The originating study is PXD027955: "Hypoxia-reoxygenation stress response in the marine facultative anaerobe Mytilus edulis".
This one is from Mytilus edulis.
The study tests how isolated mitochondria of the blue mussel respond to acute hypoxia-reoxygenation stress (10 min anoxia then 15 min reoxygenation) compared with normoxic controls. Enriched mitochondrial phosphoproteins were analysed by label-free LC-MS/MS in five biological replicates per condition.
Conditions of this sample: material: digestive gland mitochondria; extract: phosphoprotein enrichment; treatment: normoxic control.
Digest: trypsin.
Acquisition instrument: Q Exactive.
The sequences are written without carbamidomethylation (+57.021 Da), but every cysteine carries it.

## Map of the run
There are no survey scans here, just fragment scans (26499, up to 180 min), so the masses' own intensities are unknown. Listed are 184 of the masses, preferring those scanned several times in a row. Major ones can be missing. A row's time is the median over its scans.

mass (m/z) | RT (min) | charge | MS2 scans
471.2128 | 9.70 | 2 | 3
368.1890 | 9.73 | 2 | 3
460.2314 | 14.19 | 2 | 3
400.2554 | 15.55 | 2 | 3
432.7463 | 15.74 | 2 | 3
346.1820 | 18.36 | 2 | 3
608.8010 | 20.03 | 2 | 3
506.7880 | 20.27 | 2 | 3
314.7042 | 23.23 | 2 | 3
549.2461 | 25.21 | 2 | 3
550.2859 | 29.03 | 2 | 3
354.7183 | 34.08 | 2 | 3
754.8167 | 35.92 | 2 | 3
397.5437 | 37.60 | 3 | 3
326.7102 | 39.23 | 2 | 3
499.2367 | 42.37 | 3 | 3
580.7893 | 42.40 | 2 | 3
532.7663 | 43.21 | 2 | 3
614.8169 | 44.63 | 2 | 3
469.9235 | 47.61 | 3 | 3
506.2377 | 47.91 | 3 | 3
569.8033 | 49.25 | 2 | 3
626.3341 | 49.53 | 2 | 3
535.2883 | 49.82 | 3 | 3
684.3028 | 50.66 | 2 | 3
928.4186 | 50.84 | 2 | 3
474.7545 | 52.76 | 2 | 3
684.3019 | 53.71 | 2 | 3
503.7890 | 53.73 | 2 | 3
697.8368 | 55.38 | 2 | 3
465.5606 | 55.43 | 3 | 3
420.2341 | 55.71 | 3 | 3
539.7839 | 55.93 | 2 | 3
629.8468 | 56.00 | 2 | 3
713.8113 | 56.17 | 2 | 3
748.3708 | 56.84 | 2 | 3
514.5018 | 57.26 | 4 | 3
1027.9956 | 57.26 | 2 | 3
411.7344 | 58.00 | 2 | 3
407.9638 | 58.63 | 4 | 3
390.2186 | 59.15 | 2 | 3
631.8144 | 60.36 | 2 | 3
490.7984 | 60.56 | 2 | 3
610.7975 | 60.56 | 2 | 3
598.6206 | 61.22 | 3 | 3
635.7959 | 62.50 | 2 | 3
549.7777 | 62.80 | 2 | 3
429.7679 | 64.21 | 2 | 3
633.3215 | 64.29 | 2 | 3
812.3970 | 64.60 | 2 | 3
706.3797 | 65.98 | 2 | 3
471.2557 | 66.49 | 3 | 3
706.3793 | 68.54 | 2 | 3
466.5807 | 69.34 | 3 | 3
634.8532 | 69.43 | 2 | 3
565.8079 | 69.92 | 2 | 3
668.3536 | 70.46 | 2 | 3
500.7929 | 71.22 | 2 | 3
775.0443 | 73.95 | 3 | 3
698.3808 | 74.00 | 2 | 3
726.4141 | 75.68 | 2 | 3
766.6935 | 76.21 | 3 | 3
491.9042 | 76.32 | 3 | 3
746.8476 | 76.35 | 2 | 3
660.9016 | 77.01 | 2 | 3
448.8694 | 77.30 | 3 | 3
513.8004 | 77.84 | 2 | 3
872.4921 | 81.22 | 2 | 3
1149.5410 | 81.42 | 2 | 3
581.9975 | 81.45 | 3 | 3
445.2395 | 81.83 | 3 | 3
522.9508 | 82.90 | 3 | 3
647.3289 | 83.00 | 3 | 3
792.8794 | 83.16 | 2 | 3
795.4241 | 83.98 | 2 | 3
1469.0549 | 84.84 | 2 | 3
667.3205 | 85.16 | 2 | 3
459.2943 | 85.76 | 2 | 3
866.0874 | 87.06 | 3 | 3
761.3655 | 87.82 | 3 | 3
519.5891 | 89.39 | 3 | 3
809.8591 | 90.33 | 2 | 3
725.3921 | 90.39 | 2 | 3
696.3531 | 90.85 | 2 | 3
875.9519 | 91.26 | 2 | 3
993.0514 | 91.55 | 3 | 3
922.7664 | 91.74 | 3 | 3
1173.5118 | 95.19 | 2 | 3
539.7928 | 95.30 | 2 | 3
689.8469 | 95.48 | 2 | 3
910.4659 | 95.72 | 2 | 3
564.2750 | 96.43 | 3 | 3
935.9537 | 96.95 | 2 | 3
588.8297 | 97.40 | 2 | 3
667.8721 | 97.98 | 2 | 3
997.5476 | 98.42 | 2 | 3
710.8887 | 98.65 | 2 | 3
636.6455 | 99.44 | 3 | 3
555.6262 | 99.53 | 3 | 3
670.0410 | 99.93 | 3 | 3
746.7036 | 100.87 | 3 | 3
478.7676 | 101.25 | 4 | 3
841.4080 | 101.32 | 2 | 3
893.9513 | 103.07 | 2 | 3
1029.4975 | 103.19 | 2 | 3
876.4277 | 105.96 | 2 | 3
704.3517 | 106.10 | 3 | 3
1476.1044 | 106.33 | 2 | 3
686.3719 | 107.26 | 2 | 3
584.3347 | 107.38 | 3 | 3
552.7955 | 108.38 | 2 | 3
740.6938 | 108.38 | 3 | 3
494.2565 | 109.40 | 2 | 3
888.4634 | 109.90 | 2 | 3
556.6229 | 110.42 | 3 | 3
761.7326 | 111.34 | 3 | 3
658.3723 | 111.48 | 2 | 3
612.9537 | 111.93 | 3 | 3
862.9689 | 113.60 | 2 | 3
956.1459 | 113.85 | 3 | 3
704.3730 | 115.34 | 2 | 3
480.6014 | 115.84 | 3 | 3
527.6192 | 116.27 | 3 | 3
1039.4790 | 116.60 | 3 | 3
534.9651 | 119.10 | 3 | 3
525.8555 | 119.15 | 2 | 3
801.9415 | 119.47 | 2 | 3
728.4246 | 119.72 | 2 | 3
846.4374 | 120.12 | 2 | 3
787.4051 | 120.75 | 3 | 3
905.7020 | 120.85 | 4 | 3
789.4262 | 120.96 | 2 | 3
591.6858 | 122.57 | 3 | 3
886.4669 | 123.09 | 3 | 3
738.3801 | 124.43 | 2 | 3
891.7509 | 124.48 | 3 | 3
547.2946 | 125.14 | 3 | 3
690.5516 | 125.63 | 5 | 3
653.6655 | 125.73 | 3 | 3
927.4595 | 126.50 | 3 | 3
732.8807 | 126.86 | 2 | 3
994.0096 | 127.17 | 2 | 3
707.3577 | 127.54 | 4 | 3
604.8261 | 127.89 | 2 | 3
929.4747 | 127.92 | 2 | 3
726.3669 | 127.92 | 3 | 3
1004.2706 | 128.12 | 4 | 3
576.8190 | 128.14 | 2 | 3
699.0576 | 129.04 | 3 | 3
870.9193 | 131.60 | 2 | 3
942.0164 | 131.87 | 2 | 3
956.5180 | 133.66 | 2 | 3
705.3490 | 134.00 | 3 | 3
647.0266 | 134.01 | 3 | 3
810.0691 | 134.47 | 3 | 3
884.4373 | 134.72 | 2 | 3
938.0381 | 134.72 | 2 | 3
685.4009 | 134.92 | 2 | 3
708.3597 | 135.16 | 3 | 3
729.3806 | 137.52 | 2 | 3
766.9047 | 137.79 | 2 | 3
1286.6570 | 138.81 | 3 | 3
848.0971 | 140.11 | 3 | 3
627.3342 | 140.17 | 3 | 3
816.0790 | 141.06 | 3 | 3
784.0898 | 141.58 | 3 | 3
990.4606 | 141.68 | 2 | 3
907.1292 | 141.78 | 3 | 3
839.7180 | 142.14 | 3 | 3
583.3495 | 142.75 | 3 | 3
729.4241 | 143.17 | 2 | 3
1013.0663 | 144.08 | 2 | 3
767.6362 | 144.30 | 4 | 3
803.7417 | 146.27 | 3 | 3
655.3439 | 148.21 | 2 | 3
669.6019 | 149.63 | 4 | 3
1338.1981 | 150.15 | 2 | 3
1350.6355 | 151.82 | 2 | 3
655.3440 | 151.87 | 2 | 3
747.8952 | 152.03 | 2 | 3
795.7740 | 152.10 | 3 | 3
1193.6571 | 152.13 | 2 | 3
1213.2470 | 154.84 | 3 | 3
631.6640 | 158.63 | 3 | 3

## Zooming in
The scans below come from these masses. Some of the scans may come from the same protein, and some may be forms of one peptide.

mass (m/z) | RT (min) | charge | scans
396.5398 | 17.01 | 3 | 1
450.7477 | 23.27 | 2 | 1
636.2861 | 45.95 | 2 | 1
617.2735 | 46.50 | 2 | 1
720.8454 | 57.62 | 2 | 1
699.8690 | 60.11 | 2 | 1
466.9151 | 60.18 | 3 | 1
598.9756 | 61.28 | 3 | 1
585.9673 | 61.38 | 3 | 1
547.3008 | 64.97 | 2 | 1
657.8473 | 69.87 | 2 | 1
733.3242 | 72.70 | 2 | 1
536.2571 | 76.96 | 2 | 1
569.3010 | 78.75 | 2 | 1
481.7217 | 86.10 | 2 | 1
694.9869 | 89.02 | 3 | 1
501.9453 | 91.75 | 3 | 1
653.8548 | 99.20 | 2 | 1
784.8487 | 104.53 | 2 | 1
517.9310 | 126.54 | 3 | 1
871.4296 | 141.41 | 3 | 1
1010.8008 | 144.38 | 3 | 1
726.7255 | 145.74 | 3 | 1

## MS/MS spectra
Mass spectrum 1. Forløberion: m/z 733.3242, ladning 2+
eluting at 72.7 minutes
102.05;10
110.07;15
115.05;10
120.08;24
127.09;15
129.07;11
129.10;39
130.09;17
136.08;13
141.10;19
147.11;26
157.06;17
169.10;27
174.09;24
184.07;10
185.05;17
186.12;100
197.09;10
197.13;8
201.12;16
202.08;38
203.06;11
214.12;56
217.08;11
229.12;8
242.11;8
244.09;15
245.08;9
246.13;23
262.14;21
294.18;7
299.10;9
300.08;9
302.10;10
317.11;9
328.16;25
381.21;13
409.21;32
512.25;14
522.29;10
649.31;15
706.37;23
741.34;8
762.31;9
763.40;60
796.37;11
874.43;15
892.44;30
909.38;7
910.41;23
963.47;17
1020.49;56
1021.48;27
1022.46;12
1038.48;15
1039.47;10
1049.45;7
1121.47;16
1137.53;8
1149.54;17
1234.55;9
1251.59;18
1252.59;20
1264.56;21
Leading candidate: NSDEGAEGPSLFDK
Confidence: 99%
Protein: non-specific serine/threonine protein kinase (MEDL_25752, A0A8S3S4F5)
Peak identities: 763.40 is y7 | 1020.49 is y10 | 129.10 is y1-H2O | 202.08 is b2 | 409.21 is y3 | 892.44 is y8 | 147.11 is y1 | 174.09 is a2 | 120.08 is F immonium | 706.37 is y6 | 1264.56 is y12 | 262.14 is y2 | 1149.54 is y11 | 185.05 is b2-NH3 | 963.47 is y9 | 130.09 is y1-NH3 | 874.43 is y8-H2O | 184.07 is b2-H2O | 302.10 is internal DEG | 102.05 is E immonium | 522.29 is y4 | 300.08 is b3-NH3 | 299.10 is b3-H2O | 317.11 is b3 | 242.11 is internal GPS
Probably mixed in: NVNVQNFHMSFK, charge 2, m/z 732.85; its peaks: 214.12 is b2 | 294.18 is y2 | 328.16 is b3 | 381.21 is y3 | 512.25 is y4 | 649.31 is y5 | 796.37 is y6 | 1038.48 is y8 | 1251.59 is y10

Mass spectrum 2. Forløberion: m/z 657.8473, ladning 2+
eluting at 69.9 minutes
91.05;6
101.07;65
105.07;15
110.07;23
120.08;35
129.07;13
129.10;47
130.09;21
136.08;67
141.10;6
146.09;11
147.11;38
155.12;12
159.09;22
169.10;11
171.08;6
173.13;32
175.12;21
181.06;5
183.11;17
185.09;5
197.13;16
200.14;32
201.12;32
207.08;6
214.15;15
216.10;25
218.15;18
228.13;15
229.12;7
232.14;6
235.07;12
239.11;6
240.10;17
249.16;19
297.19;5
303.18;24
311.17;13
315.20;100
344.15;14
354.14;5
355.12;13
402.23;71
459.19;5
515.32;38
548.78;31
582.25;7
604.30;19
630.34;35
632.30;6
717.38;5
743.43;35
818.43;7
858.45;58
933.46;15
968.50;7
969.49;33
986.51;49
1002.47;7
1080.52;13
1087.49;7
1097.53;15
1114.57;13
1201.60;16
Leading candidate: LSQQDLDISPAK
Confidence: 99%
Protein: LACTB2 (MEDL_51261, A0A8S3U0L6)
Peak identities: 315.20 is y3 | 402.23 is y4 | 101.07 is Q immonium | 858.45 is y8 | 986.51 is y9 | 129.10 is y1-H2O | 147.11 is y1 | 515.32 is y5 | 743.43 is y7 | 630.34 is y6 | 969.49 is y9-NH3 | 201.12 is b2 | 173.13 is a2 | 200.14 is y2-H2O | 548.78 is y10-H2O++ | 216.10 is internal SQ | 130.09 is y1-NH3 | 218.15 is y2 | 183.11 is b2-H2O | 1201.60 is y11 | 311.17 is b3-H2O | 1080.52 is b10-NH3 | 1114.57 is y10 | 169.10 is internal PA | 968.50 is y9-H2O | 229.12 is internal DL | 141.10 is internal PA-CO | 185.09 is internal SP | 297.19 is y3-H2O

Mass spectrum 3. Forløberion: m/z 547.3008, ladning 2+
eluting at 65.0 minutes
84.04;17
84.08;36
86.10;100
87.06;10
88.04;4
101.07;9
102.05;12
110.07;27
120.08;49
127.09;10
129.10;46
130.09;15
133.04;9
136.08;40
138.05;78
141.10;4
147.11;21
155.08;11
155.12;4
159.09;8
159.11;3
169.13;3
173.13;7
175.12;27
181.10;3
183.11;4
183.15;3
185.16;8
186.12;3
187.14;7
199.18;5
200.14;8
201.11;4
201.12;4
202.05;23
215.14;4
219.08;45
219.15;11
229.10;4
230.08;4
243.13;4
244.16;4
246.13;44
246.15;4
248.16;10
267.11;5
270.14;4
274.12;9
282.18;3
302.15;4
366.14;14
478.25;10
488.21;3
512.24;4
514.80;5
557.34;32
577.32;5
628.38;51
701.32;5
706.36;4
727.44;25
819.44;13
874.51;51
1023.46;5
Leading candidate: AM(+15.99)FVAPTALR via the M+1 peak
Confidence: 99%
Protein: Acyl-CoA synthetase short-chain family member 3, mitochondrial (MEDL_46943, A0A8S3TLE0)
Peak identities: 86.10 is L/I immonium | 874.51 is y8 | 628.38 is y6 | 120.08 is F immonium | 219.08 is b2 | 557.34 is y5 | 175.12 is y1 | 727.44 is y7 | 366.14 is b3 | 155.08 is b2-CH4SO | 514.80 is p-CH4SO++ | 302.15 is b3-CH4SO | 270.14 is internal APT

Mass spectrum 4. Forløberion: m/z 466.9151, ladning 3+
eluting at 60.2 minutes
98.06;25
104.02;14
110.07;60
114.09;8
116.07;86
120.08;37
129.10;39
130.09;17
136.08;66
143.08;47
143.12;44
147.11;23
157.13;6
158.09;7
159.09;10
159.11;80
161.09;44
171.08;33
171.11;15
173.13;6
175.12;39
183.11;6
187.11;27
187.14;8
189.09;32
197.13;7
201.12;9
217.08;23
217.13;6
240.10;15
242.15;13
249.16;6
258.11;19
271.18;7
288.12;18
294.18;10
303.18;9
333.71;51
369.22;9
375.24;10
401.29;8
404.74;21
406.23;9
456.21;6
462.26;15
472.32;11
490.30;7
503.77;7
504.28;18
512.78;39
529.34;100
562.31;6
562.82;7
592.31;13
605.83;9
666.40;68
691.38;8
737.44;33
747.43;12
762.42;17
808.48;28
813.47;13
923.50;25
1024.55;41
Leading candidate: STSVTDAAHGALLR
Confidence: 99%
Protein: IolG (MEDL_37342, A0A8S3SU72)
Peak identities: 529.34 is y5 | 159.11 is internal SV-CO | 666.40 is y6 | 110.07 is H immonium | 333.71 is y6++ | 143.08 is internal AA | 161.09 is a2 | 1024.55 is y10 | 175.12 is y1 | 512.78 is y10++ | 737.44 is y7 | 171.08 is b2-H2O | 189.09 is b2 | 808.48 is y8 | 187.11 is internal SV | 923.50 is y9 | 217.08 is internal TD | 404.74 is y8++ | 258.11 is b3-H2O | 288.12 is internal TDA | 462.26 is y9++ | 242.15 is internal GAL | 472.32 is y4 | 201.12 is internal VT | 369.22 is y7++ | 605.83 is y12++ | 401.29 is y3 | 271.18 is y2-NH3 | 158.09 is y1-NH3 | 503.77 is y10-H2O++ | 183.11 is internal VT-H2O | 562.31 is y11++ | 173.13 is internal VT-CO

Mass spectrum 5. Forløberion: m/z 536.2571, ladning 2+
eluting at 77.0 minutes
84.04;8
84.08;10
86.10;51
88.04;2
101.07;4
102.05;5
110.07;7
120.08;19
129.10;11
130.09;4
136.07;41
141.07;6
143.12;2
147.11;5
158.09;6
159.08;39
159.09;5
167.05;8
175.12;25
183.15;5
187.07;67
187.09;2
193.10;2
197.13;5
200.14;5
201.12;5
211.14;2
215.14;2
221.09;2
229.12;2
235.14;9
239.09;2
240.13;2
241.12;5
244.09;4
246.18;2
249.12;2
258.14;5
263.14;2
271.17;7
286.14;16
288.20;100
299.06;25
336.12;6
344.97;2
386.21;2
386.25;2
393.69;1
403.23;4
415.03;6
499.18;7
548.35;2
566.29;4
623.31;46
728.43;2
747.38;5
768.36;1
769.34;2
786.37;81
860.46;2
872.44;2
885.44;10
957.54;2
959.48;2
Leading candidate: DAVYGYDIR
Confidence: 99%
Protein: IolG (MEDL_37342, A0A8S3SU72)
Peak identities: 288.20 is y2 | 786.37 is y6 | 187.07 is b2 | 86.10 is L/I immonium | 623.31 is y5 | 136.07 is Y immonium | 159.08 is a2 | 175.12 is y1 | 286.14 is b3 | 885.44 is y7 | 235.14 is internal VY-CO | 271.17 is y2-NH3 | 499.18 is internal YGYD | 336.12 is internal GYD | 158.09 is y1-NH3 | 201.12 is internal DI-CO | 258.14 is a3 | 566.29 is y4 | 403.23 is y3 | 229.12 is internal DI | 193.10 is internal YG-CO | 221.09 is internal YG | 88.04 is a1 | 769.34 is y6-NH3 | 263.14 is internal VY | 393.69 is y6++ | 768.36 is y6-H2O

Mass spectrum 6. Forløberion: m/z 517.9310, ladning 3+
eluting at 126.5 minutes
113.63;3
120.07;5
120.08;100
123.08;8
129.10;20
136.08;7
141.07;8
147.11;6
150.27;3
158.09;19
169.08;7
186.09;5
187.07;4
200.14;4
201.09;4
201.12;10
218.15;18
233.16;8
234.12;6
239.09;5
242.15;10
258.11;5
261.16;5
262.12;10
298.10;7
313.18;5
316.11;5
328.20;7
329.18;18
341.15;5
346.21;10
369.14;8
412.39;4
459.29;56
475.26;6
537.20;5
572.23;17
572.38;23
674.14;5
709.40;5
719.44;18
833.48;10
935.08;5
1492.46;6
Leading candidate: NAEDAAFNFILQAK
Confidence: 99%
Protein: GIF (MEDL_28528, A0A8S3S0R7)
Peak identities: 120.08 is F immonium | 459.29 is y4 | 572.38 is y5 | 129.10 is y1-H2O | 158.09 is a2 | 218.15 is y2 | 719.44 is y6 | 329.18 is y3-NH3 | 572.23 is b6 | 262.12 is internal FN | 201.12 is y2-NH3 | 833.48 is y7 | 242.15 is internal LQ | 346.21 is y3 | 233.16 is internal FI-CO | 298.10 is b3-NH3 | 328.20 is y3-H2O | 147.11 is y1 | 234.12 is internal FN-CO | 258.11 is internal DAA | 313.18 is internal LQA | 186.09 is b2 | 261.16 is internal FI | 316.11 is internal AED | 187.07 is internal DA | 200.14 is y2-H2O | 201.09 is internal AE

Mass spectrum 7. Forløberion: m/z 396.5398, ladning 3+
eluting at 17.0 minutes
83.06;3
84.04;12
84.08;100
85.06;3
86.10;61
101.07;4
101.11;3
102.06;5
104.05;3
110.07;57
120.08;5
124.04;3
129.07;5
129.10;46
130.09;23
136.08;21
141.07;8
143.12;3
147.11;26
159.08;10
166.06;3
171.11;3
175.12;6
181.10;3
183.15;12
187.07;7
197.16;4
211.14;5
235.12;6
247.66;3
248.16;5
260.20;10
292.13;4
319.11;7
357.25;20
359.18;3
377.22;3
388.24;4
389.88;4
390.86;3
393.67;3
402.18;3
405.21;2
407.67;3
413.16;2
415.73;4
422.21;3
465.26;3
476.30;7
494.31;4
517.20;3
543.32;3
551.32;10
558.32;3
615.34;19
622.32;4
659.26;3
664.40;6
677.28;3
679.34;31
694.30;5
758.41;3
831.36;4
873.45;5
Leading candidate: KGEDTYHPLK
Confidence: 99%
Protein: DNAJA2 (MEDL_25368, A0A8S3RRR5)
Peak identities: 84.08 is K-NH3 immonium | 86.10 is L/I immonium | 110.07 is H immonium | 129.10 is y1-H2O | 147.11 is y1 | 130.09 is y1-NH3 | 136.08 is Y immonium | 357.25 is y3 | 84.04 is E-H2O immonium | 260.20 is y2 | 476.30 is y4-H2O | 102.06 is E immonium | 694.30 is b6 | 494.31 is y4 | 831.36 is b7 | 407.67 is b7-NH3++ | 677.28 is b6-NH3 | 758.41 is y6 | 390.86 is p-NH3+++ | 101.11 is a1 | 247.66 is y4++ | 517.20 is internal DTYH | 413.16 is b4-NH3

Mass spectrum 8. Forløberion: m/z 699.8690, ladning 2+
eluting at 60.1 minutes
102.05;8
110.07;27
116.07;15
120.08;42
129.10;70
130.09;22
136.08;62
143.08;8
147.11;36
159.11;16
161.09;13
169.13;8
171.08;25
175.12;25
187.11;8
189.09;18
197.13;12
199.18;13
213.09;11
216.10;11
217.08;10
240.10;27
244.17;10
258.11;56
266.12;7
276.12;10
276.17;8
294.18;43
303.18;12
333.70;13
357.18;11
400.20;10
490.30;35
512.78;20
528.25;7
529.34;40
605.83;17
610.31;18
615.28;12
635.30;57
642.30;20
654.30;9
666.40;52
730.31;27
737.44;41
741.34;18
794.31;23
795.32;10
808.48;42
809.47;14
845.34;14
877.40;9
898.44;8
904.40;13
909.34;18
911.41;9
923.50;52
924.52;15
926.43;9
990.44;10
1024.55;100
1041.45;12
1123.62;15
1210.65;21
Same neutral mass as scan 4, at another charge and at about the same time. The peaks in common include that scan's y5, y6, y7, y8, y9, y10, y10++ and y12++.
Leading candidate: STSVTDAAHGALLR
Confidence: 99%
Protein: IolG (MEDL_37342, A0A8S3SU72)
Peak identities: 1024.55 is y10 | 258.11 is b3-H2O | 666.40 is y6 | 923.50 is y9 | 808.48 is y8 | 737.44 is y7 | 529.34 is y5 | 110.07 is H immonium | 175.12 is y1 | 171.08 is b2-H2O | 1210.65 is y12 | 512.78 is y10++ | 189.09 is b2 | 605.83 is y12++ | 159.11 is internal SV-CO | 1123.62 is y11 | 161.09 is a2 | 357.18 is b4-H2O | 217.08 is internal TD | 276.12 is b3 | 187.11 is internal SV | 143.08 is internal AA | 266.12 is internal AHG

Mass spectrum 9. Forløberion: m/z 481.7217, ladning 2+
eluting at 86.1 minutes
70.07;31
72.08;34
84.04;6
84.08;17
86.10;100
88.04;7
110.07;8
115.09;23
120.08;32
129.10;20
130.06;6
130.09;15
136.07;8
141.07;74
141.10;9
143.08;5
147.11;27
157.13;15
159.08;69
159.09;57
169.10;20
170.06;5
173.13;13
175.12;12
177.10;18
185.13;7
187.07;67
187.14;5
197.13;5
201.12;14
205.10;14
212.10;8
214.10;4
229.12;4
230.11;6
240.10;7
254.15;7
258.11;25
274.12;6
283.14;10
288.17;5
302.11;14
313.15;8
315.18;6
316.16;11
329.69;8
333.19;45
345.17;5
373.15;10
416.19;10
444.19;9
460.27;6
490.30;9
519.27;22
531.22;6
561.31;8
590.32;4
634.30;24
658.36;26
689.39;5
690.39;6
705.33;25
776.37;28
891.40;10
Leading candidate: ADAADWWK
Confidence: 99%
Protein: E3 ubiquitin-protein ligase CBL (MEDL_9539, A0A8S3QIL2)
Peak identities: 159.08 is a2 | 187.07 is b2 | 159.09 is W immonium | 333.19 is y2 | 776.37 is y6 | 147.11 is y1 | 258.11 is b3 | 705.33 is y5 | 634.30 is y4 | 519.27 is y3 | 129.10 is y1-H2O | 84.08 is K-NH3 immonium | 130.09 is y1-NH3 | 316.16 is y2-NH3 | 891.40 is y7 | 373.15 is internal ADW | 444.19 is internal AADW | 240.10 is b3-H2O | 88.04 is D immonium | 230.11 is a3

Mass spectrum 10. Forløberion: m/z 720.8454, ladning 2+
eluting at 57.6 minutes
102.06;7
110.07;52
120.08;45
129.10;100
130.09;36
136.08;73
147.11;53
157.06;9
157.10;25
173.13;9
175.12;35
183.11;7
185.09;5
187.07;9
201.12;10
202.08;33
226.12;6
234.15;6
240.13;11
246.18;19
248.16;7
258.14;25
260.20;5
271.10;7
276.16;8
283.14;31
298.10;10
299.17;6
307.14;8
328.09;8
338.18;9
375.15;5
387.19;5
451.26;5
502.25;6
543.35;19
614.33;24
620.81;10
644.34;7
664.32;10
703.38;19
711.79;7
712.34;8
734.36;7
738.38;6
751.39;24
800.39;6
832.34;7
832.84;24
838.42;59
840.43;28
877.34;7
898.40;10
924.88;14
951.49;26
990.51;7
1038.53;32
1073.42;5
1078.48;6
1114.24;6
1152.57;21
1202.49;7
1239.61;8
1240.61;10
Leading candidate: SNSNSLSHYLYR
Confidence: 99%
Protein: THD domain-containing protein (MEDL_16828, A0A8S3QZT2)
Peak identities: 136.08 is Y immonium | 838.42 is y6 | 110.07 is H immonium | 175.12 is y1 | 202.08 is b2 | 1038.53 is y8 | 951.49 is y7 | 614.33 is y4 | 751.39 is y5 | 1152.57 is y9 | 1240.61 is y10 isotope | 338.18 is y2 | 1239.61 is y10 | 271.10 is b3-H2O | 734.36 is y5-NH3 | 451.26 is y3

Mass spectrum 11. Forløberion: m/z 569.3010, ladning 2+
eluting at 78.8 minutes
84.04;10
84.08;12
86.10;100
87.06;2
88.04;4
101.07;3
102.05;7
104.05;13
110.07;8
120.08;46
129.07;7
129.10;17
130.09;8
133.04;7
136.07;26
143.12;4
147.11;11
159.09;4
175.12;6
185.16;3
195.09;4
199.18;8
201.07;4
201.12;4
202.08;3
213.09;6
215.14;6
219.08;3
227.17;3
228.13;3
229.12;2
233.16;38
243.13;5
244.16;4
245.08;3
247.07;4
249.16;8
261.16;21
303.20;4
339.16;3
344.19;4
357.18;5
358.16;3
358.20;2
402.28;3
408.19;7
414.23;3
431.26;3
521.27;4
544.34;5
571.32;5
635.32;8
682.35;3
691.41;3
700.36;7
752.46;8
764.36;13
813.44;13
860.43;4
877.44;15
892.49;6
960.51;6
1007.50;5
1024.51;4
Leading candidate: IFIENLM(+15.99)NK
Confidence: 99%
Protein: E3 ubiquitin-protein ligase CBL (MEDL_9539, A0A8S3QIL2)
Peak identities: 86.10 is L/I immonium | 120.08 is F immonium | 233.16 is a2 | 261.16 is b2 | 129.10 is y1-H2O | 877.44 is b7 | 813.44 is y7-CH4SO | 104.05 is M immonium | 764.36 is y6 | 84.08 is K-NH3 immonium | 147.11 is y1 | 84.04 is E-H2O immonium | 635.32 is y5 | 130.09 is y1-NH3 | 102.05 is E immonium | 408.19 is y3 | 700.36 is y6-CH4SO | 215.14 is internal IE-CO | 960.51 is y8-CH4SO | 357.18 is internal IEN | 243.13 is internal IE | 1024.51 is y8 | 344.19 is y3-CH4SO | 860.43 is b7-NH3 | 521.27 is y4 | 228.13 is internal NL | 339.16 is internal IEN-H2O | 87.06 is N immonium

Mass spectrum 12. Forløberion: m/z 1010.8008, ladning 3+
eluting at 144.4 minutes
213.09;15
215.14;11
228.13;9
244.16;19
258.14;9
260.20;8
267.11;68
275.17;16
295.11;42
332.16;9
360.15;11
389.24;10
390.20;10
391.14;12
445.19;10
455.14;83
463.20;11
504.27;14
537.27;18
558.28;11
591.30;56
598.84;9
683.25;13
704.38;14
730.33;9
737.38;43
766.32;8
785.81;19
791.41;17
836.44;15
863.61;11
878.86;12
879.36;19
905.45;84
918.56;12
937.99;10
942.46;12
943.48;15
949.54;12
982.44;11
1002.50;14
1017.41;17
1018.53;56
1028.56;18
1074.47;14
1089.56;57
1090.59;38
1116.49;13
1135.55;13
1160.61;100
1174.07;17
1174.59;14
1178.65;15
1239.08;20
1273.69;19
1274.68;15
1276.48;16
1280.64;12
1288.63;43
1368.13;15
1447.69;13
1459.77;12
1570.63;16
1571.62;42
Leading candidate: M(+15.99)FCVESQEEREEWIAAINSISDELK via the M+1 peak
Confidence: 99%
Protein: non-specific serine/threonine protein kinase (MEDL_25752, A0A8S3S4F5)
Peak identities: 1160.61 is y11 | 905.45 is y8 | 455.14 is b3 | 267.11 is a2 | 1089.56 is y10 | 1018.53 is y9 | 591.30 is y5 | 295.11 is b2 | 1571.62 is b12 isotope | 1273.69 is y12 | 785.81 is b12++ | 879.36 is b13++ isotope | 1174.07 is y20++ | 791.41 is y7 | 1570.63 is b12 | 1368.13 is y23++ | 704.38 is y6 | 504.27 is y4 | 683.25 is b5 | 878.86 is b13++ | 1459.77 is y13 | 391.14 is b3-CH4SO | 389.24 is y3 | 445.19 is internal ISDE | 228.13 is internal IN | 260.20 is y2

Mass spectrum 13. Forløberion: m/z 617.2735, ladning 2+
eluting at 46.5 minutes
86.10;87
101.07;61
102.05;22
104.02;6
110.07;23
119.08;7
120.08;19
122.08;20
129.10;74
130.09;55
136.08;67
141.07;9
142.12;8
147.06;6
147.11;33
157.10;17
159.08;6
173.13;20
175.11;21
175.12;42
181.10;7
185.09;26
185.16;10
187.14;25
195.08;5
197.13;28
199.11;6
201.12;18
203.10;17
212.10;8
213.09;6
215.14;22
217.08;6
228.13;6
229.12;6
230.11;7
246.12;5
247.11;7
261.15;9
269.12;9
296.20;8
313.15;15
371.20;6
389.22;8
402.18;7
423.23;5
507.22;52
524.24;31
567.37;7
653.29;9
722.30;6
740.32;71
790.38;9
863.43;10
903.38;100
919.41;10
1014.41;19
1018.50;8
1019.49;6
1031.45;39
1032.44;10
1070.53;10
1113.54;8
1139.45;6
Leading candidate: TTQYSEFSDR
Confidence: 99%
Protein: Palmitoyltransferase (MEDL_9168, A0A8S3QFU7)
Peak identities: 903.38 is y7 | 740.32 is y6 | 136.08 is Y immonium | 101.07 is Q immonium | 507.22 is y4-NH3 | 175.12 is y1 | 1031.45 is y8 | 524.24 is y4 | 185.09 is b2-H2O | 102.05 is E immonium | 175.11 is a2 | 120.08 is F immonium | 1014.41 is y8-NH3 | 203.10 is b2 | 313.15 is b3-H2O | 653.29 is y5 | 212.10 is internal TQ-H2O | 230.11 is internal TQ | 722.30 is y6-H2O | 217.08 is internal SE

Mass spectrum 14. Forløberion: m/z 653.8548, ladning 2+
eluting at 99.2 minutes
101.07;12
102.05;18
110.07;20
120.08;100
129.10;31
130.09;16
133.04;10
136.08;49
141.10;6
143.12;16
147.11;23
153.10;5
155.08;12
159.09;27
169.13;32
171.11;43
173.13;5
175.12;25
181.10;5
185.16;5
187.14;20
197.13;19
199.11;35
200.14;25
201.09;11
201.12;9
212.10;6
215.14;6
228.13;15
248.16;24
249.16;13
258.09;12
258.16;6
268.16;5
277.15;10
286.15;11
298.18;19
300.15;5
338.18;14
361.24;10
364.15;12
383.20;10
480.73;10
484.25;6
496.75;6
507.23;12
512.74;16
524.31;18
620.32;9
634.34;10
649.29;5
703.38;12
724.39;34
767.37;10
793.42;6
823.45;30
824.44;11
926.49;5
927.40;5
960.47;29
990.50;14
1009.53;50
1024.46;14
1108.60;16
Leading candidate: TPVWVAEYITK
Confidence: 99%
Protein: EXOG (MEDL_36717, A0A8S3SSQ1)
Peak identities: 1009.53 is y8 | 136.08 is Y immonium | 171.11 is a2 | 199.11 is b2 | 724.39 is y6 | 129.10 is y1-H2O | 823.45 is y7 | 159.09 is W immonium | 248.16 is y2 | 147.11 is y1 | 298.18 is b3 | 524.31 is y4 | 102.05 is E immonium | 130.09 is y1-NH3 | 1108.60 is y9 | 364.15 is internal AEY | 361.24 is y3 | 496.75 is y8-NH3++ | 484.25 is b4 | 181.10 is b2-H2O | 300.15 is internal VAE

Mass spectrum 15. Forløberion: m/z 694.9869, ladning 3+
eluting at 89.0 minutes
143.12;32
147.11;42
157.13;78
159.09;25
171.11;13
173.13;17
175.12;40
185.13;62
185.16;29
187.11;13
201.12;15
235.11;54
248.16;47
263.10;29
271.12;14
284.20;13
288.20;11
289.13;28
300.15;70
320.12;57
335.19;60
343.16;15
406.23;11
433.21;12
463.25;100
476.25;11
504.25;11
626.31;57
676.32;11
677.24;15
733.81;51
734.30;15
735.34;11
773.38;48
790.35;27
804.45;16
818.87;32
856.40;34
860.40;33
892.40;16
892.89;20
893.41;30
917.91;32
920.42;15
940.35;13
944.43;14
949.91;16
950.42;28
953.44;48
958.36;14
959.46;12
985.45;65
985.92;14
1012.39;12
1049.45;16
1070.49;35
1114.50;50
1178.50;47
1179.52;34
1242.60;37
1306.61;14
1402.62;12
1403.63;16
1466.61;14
Leading candidate: IADFGLCKEEM(+15.99)FYGASTK
Confidence: 99%
Protein: non-specific serine/threonine protein kinase (MEDL_25752, A0A8S3S4F5)
Peak identities: 463.25 is y5 | 157.13 is a2 | 300.15 is b3 | 985.45 is y17++ | 185.13 is b2 | 335.19 is y3 | 626.31 is y6 | 320.12 is internal DFG | 235.11 is internal DF-CO | 733.81 is y12++ | 1114.50 is y10-CH4SO | 773.38 is y7 | 953.44 is y17-CH4SO++ | 1178.50 is y10 | 248.16 is y2 | 147.11 is y1 | 1242.60 is y11-CH4SO | 860.40 is y15-CH4SO++ | 143.12 is internal GL-CO | 818.87 is y14++ | 917.91 is y16-CH4SO++ | 263.10 is internal DF | 289.13 is internal CK | 950.42 is y16++ isotope | 790.35 is y13++ | 1403.63 is y12-CH4SO isotope | 892.40 is y15++ | 949.91 is y16++ | 1049.45 is y9 | 920.42 is y8 | 1306.61 is y11 | 1466.61 is y12 | 171.11 is internal GL | 1402.62 is y12-CH4SO | 433.21 is internal DFGL | 406.23 is y4 | 504.25 is b5 | 476.25 is a5

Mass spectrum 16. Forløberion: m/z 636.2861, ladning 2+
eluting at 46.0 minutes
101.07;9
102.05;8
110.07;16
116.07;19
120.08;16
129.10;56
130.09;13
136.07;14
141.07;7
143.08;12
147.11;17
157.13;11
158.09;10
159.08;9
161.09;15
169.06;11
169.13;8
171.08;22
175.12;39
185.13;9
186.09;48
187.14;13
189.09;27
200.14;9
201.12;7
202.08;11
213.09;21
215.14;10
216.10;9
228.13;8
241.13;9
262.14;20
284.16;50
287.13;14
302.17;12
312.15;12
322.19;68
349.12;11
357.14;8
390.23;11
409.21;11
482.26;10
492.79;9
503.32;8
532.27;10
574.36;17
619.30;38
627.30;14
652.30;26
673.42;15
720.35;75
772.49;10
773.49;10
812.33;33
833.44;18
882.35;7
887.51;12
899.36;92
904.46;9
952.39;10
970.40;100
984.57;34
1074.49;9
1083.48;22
Leading candidate: STIASCSQDFR
Confidence: 99%
Protein: Protein SEC13 homolog (MEDL_20818, A0A8S3RND2)
Peak identities: 970.40 is y8 | 899.36 is y7 | 322.19 is y2 | 284.16 is b3-H2O | 175.12 is y1 | 812.33 is y6 | 189.09 is b2 | 652.30 is y5 | 1083.48 is y9 | 171.08 is b2-H2O | 120.08 is F immonium | 161.09 is a2 | 187.14 is internal TI-CO | 302.17 is b3 | 157.13 is internal IA-CO | 215.14 is internal TI | 952.39 is y8-H2O | 158.09 is y1-NH3 | 185.13 is internal IA | 159.08 is internal AS | 101.07 is Q immonium | 216.10 is internal SQ | 141.07 is internal AS-H2O
Probably mixed in: SNM(+15.99)VKPSGDAAITSEVER, charge 3, m/z 636.31; its peaks: 202.08 is b2 | 349.12 is b3 | 532.27 is y4 | 619.30 is y5 | 720.35 is y6 | 1074.49 is b11

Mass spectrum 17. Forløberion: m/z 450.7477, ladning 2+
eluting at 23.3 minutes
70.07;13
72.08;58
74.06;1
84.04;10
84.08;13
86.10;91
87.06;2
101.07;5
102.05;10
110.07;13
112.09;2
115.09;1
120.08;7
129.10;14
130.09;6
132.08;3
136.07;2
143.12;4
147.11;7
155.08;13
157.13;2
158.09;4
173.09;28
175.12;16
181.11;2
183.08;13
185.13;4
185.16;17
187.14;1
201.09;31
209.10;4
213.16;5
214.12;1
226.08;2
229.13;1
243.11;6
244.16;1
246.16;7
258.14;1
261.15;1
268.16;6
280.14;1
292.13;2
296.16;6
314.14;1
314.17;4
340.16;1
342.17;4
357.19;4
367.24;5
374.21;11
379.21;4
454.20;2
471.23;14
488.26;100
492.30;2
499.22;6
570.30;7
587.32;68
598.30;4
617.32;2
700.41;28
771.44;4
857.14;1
Leading candidate: EALVNQAR
Confidence: 99%
Protein: K Homology domain-containing protein (MEDL_6202, A0A8S3Q657)
Peak identities: 488.26 is y4 | 86.10 is L/I immonium | 587.32 is y5 | 72.08 is V immonium | 201.09 is b2 | 700.41 is y6 | 173.09 is a2 | 185.16 is internal LV-CO | 175.12 is y1 | 471.23 is y4-NH3 | 183.08 is b2-H2O | 374.21 is y3 | 102.05 is a1 | 84.04 is E-H2O immonium | 570.30 is y5-NH3 | 246.16 is y2 | 296.16 is b3-H2O | 243.11 is internal NQ | 101.07 is Q immonium | 213.16 is internal LV | 314.17 is b3 | 158.09 is y1-NH3 | 771.44 is y7 | 185.13 is internal AL | 357.19 is y3-NH3 | 342.17 is internal VNQ | 157.13 is internal AL-CO | 87.06 is N immonium | 112.09 is R-NH3 immonium | 229.13 is y2-NH3 | 214.12 is internal VN

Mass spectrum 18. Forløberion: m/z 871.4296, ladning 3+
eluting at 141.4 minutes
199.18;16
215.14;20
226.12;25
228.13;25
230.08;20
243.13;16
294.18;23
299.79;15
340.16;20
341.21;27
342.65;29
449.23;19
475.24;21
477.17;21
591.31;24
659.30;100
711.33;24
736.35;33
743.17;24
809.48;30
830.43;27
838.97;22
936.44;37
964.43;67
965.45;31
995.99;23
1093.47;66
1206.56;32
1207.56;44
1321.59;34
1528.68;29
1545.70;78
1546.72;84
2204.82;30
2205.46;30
Leading candidate: QSFYLSNILPQNLENNGGFWNR via the M+1 peak
Confidence: 85%
Alternatives: anything else, probability 15%
Protein: EXOG (MEDL_36717, A0A8S3SSQ1)
Peak identities: 1545.70 is y13 | 964.43 is y8 | 1093.47 is y9 | 1207.56 is y10 isotope | 936.44 is b8-NH3 | 736.35 is y6 | 1206.56 is y10 | 1528.68 is y13-NH3 | 341.21 is internal NIL | 475.24 is y3 | 340.16 is internal PQN

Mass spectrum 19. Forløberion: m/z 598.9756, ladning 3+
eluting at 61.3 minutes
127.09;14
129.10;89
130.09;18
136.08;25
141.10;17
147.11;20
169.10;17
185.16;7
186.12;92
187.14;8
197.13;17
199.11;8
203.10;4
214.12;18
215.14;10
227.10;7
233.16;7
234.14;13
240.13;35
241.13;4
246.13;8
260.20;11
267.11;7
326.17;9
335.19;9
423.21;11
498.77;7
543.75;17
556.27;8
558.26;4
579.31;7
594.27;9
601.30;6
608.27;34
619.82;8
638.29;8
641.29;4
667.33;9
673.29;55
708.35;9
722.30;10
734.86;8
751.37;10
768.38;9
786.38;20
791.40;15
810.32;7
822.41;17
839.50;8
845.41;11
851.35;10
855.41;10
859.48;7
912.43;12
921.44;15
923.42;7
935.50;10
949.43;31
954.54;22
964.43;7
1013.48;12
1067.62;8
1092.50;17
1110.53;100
Leading candidate: NVLTEKPTGSTYDEIK
Confidence: 99%
Protein: IolG (MEDL_37342, A0A8S3SU72)
Peak identities: 1110.53 is y10 | 186.12 is a2 | 129.10 is y1-H2O | 136.08 is Y immonium | 147.11 is y1 | 214.12 is b2 | 130.09 is y1-NH3 | 791.40 is y14++ | 912.43 is y8 | 1013.48 is y9 | 260.20 is y2 | 855.41 is y7 | 667.33 is y5 | 768.38 is y6 | 619.82 is y11++ | 734.86 is y13++
Probably mixed in: TREGNDLYHEMITSK, charge 3, m/z 598.62; its peaks: 234.14 is y2 | 335.19 is y3 | 558.26 is b5 | 579.31 is y5 | 673.29 is b6 | 708.35 is y6 | 786.38 is b7 | 845.41 is y7 | 949.43 is b8

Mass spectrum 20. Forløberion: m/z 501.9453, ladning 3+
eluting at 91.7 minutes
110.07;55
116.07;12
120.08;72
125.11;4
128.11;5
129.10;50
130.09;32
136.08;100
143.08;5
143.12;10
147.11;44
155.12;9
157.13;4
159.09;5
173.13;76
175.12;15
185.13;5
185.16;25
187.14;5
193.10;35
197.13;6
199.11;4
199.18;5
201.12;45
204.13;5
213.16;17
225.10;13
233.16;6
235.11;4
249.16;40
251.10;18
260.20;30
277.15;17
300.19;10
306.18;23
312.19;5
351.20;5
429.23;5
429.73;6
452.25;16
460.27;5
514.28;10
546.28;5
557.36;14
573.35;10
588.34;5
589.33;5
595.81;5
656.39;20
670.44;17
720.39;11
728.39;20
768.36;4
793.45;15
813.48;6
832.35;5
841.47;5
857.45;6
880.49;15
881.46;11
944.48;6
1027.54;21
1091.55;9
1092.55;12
Leading candidate: LSLVFSHM(+15.99)LAELK
Confidence: 99%
Protein: E3 ubiquitin-protein ligase CBL (MEDL_9539, A0A8S3QIL2)
Peak identities: 173.13 is a2 | 120.08 is F immonium | 110.07 is H immonium | 129.10 is y1-H2O | 201.12 is b2 | 147.11 is y1 | 130.09 is y1-NH3 | 260.20 is y2 | 1027.54 is y9-CH4SO | 656.39 is y6-CH4SO | 880.49 is y8-CH4SO | 793.45 is y7-CH4SO | 720.39 is y6 | 514.28 is y9-CH4SO++ | 573.35 is y5 | 300.19 is internal SLV | 1091.55 is y9 | 944.48 is y8 | 857.45 is y7 | 595.81 is y10++ | 546.28 is y9++ | 429.23 is y7++ | 460.27 is y4
Probably mixed in: YLYITFGK, charge 2, m/z 502.78; its peaks: 204.13 is y2 | 277.15 is b2 | 351.20 is y3 | 452.25 is y4 | 728.39 is y6 | 841.47 is y7

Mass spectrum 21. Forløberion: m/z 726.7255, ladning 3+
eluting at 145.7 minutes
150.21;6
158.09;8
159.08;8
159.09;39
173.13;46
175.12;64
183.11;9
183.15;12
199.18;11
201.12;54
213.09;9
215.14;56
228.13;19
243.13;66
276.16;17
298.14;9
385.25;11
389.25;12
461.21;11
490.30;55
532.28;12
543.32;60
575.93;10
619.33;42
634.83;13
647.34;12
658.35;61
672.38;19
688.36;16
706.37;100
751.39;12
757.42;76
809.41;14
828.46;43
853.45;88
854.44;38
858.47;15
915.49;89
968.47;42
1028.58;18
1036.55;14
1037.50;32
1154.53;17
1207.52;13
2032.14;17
Leading candidate: LNNFNSYLAILSAVDSAPIR
Confidence: 99%
Protein: RAPGEF1 (MEDL_10013, A0A8S3QKS1)
Peak identities: 915.49 is y9 | 757.42 is y7 | 175.12 is y1 | 658.35 is y6 | 543.32 is y5 | 828.46 is y8 | 1037.50 is b9 | 228.13 is b2 | 1028.58 is y10 | 385.25 is y3 | 158.09 is y1-NH3

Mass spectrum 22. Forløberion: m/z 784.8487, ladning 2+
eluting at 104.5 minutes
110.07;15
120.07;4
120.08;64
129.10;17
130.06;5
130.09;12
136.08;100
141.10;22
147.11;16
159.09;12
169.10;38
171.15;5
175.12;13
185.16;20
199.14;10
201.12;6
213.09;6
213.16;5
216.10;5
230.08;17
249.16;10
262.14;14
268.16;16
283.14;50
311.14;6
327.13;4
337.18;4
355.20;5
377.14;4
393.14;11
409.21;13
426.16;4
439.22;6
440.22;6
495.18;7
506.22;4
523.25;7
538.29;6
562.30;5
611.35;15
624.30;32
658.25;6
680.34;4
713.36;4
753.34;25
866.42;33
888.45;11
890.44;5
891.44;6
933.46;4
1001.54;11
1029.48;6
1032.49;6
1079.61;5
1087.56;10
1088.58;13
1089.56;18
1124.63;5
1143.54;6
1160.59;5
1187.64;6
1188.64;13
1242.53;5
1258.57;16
Leading candidate: YFDNYIETNFDK
Confidence: 99%
Protein: K Homology domain-containing protein (MEDL_6202, A0A8S3Q657)
Peak identities: 136.08 is Y immonium | 120.08 is F immonium | 283.14 is a2 | 866.42 is y7 | 624.30 is y5 | 753.34 is y6 | 129.10 is y1-H2O | 230.08 is internal DN | 147.11 is y1 | 1258.57 is y10 | 262.14 is y2 | 409.21 is y3 | 130.09 is y1-NH3 | 393.14 is internal DNY | 523.25 is y4 | 311.14 is b2 | 1029.48 is y8 | 1143.54 is y9 | 216.10 is internal TN | 426.16 is b3 | 506.22 is y4-NH3 | 377.14 is internal FDN

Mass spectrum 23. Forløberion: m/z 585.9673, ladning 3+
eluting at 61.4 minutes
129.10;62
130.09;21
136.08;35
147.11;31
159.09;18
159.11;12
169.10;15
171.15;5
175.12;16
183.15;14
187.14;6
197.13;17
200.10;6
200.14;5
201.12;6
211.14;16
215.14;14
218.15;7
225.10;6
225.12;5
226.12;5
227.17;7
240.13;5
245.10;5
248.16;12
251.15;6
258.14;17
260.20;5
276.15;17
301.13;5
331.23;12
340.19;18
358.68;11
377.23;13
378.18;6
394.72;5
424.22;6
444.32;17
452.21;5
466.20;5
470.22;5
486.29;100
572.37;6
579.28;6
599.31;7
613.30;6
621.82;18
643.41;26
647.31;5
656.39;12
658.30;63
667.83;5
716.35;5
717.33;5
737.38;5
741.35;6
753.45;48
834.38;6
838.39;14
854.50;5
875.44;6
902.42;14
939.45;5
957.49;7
Leading candidate: DGVKEEPM(+15.99)TPAVPLEK
Confidence: 99%
Protein: K Homology domain-containing protein (MEDL_6202, A0A8S3Q657)
Peak identities: 486.29 is y4 | 658.30 is b6 | 129.10 is y1-H2O | 753.45 is y7 | 147.11 is y1 | 130.09 is y1-NH3 | 340.19 is internal PLE | 276.15 is y2 | 258.14 is y2-H2O | 838.39 is b8-CH4SO | 377.23 is y7++ | 656.39 is y6 | 378.18 is b7++ | 613.30 is internal PM(+15.99)TPAV | 939.45 is b9-CH4SO | 854.50 is y8

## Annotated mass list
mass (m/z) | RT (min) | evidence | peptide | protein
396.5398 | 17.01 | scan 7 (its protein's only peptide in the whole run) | KGEDTYHPLK | DNAJA2 (A0A8S3RRR5) (rests on one peptide)
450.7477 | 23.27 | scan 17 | EALVNQAR | K Homology domain-containing protein (A0A8S3Q657)
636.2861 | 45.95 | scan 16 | STIASCSQDFR | Protein SEC13 homolog (A0A8S3RND2)
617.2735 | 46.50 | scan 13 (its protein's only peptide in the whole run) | TTQYSEFSDR | Palmitoyltransferase (A0A8S3QFU7) (rests on one peptide)
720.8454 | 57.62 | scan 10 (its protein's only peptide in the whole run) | SNSNSLSHYLYR | THD domain-containing protein (A0A8S3QZT2) (rests on one peptide)
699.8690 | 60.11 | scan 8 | STSVTDAAHGALLR | IolG (A0A8S3SU72)
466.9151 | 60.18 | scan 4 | STSVTDAAHGALLR | IolG (A0A8S3SU72)
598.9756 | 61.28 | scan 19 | NVLTEKPTGSTYDEIK | IolG (A0A8S3SU72)
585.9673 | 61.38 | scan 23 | DGVKEEPM(+15.99)TPAVPLEK | K Homology domain-containing protein (A0A8S3Q657)
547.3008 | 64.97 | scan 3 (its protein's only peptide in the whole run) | AM(+15.99)FVAPTALR via the M+1 peak | Acyl-CoA synthetase short-chain family member 3, mitochondrial (A0A8S3TLE0) (rests on one peptide)
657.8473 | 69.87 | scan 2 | LSQQDLDISPAK | LACTB2 (A0A8S3U0L6)
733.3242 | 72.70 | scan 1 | NSDEGAEGPSLFDK | non-specific serine/threonine protein kinase (A0A8S3S4F5)
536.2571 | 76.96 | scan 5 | DAVYGYDIR | IolG (A0A8S3SU72)
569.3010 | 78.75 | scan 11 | IFIENLM(+15.99)NK | E3 ubiquitin-protein ligase CBL (A0A8S3QIL2)
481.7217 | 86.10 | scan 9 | ADAADWWK | E3 ubiquitin-protein ligase CBL (A0A8S3QIL2)
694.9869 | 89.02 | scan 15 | IADFGLCKEEM(+15.99)FYGASTK | non-specific serine/threonine protein kinase (A0A8S3S4F5)
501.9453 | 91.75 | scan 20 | LSLVFSHM(+15.99)LAELK | E3 ubiquitin-protein ligase CBL (A0A8S3QIL2)
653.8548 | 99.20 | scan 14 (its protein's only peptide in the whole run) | TPVWVAEYITK | EXOG (A0A8S3SSQ1) (rests on one peptide)
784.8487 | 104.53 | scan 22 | YFDNYIETNFDK | K Homology domain-containing protein (A0A8S3Q657)
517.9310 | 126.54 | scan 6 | NAEDAAFNFILQAK | GIF (A0A8S3S0R7)
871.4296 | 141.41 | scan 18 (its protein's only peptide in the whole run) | QSFYLSNILPQNLENNGGFWNR via the M+1 peak | EXOG (A0A8S3SSQ1) (rests on one peptide)
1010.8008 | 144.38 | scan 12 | M(+15.99)FCVESQEEREEWIAAINSISDELK via the M+1 peak | non-specific serine/threonine protein kinase (A0A8S3S4F5)
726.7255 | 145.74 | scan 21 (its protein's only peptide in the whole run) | LNNFNSYLAILSAVDSAPIR | RAPGEF1 (A0A8S3QKS1) (rests on one peptide)

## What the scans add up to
- Scans 1, 12 and 15: 3 peptides of non-specific serine/threonine protein kinase (MEDL_25752, A0A8S3S4F5). These scans cover residues 73-111 and 260-277 of its 472 residues.
- Scans 4, 5, 8 and 19: 3 peptides of IolG (MEDL_37342, A0A8S3SU72). These scans cover residues 136-151, 282-290 and 308-321 of its 381 residues.
- Scans 9, 11 and 20: 3 peptides of E3 ubiquitin-protein ligase CBL (MEDL_9539, A0A8S3QIL2). These scans cover residues 95-103, 132-144 and 162-169 of its 175 residues.
- Scans 14 and 18: 2 peptides of EXOG (MEDL_36717, A0A8S3SSQ1). These scans cover residues 72-82 and 138-159 of its 273 residues.
- Scans 17, 22 and 23: 3 peptides of K Homology domain-containing protein (MEDL_6202, A0A8S3Q657). These scans cover residues 91-102, 163-178 and 245-252 of its 310 residues.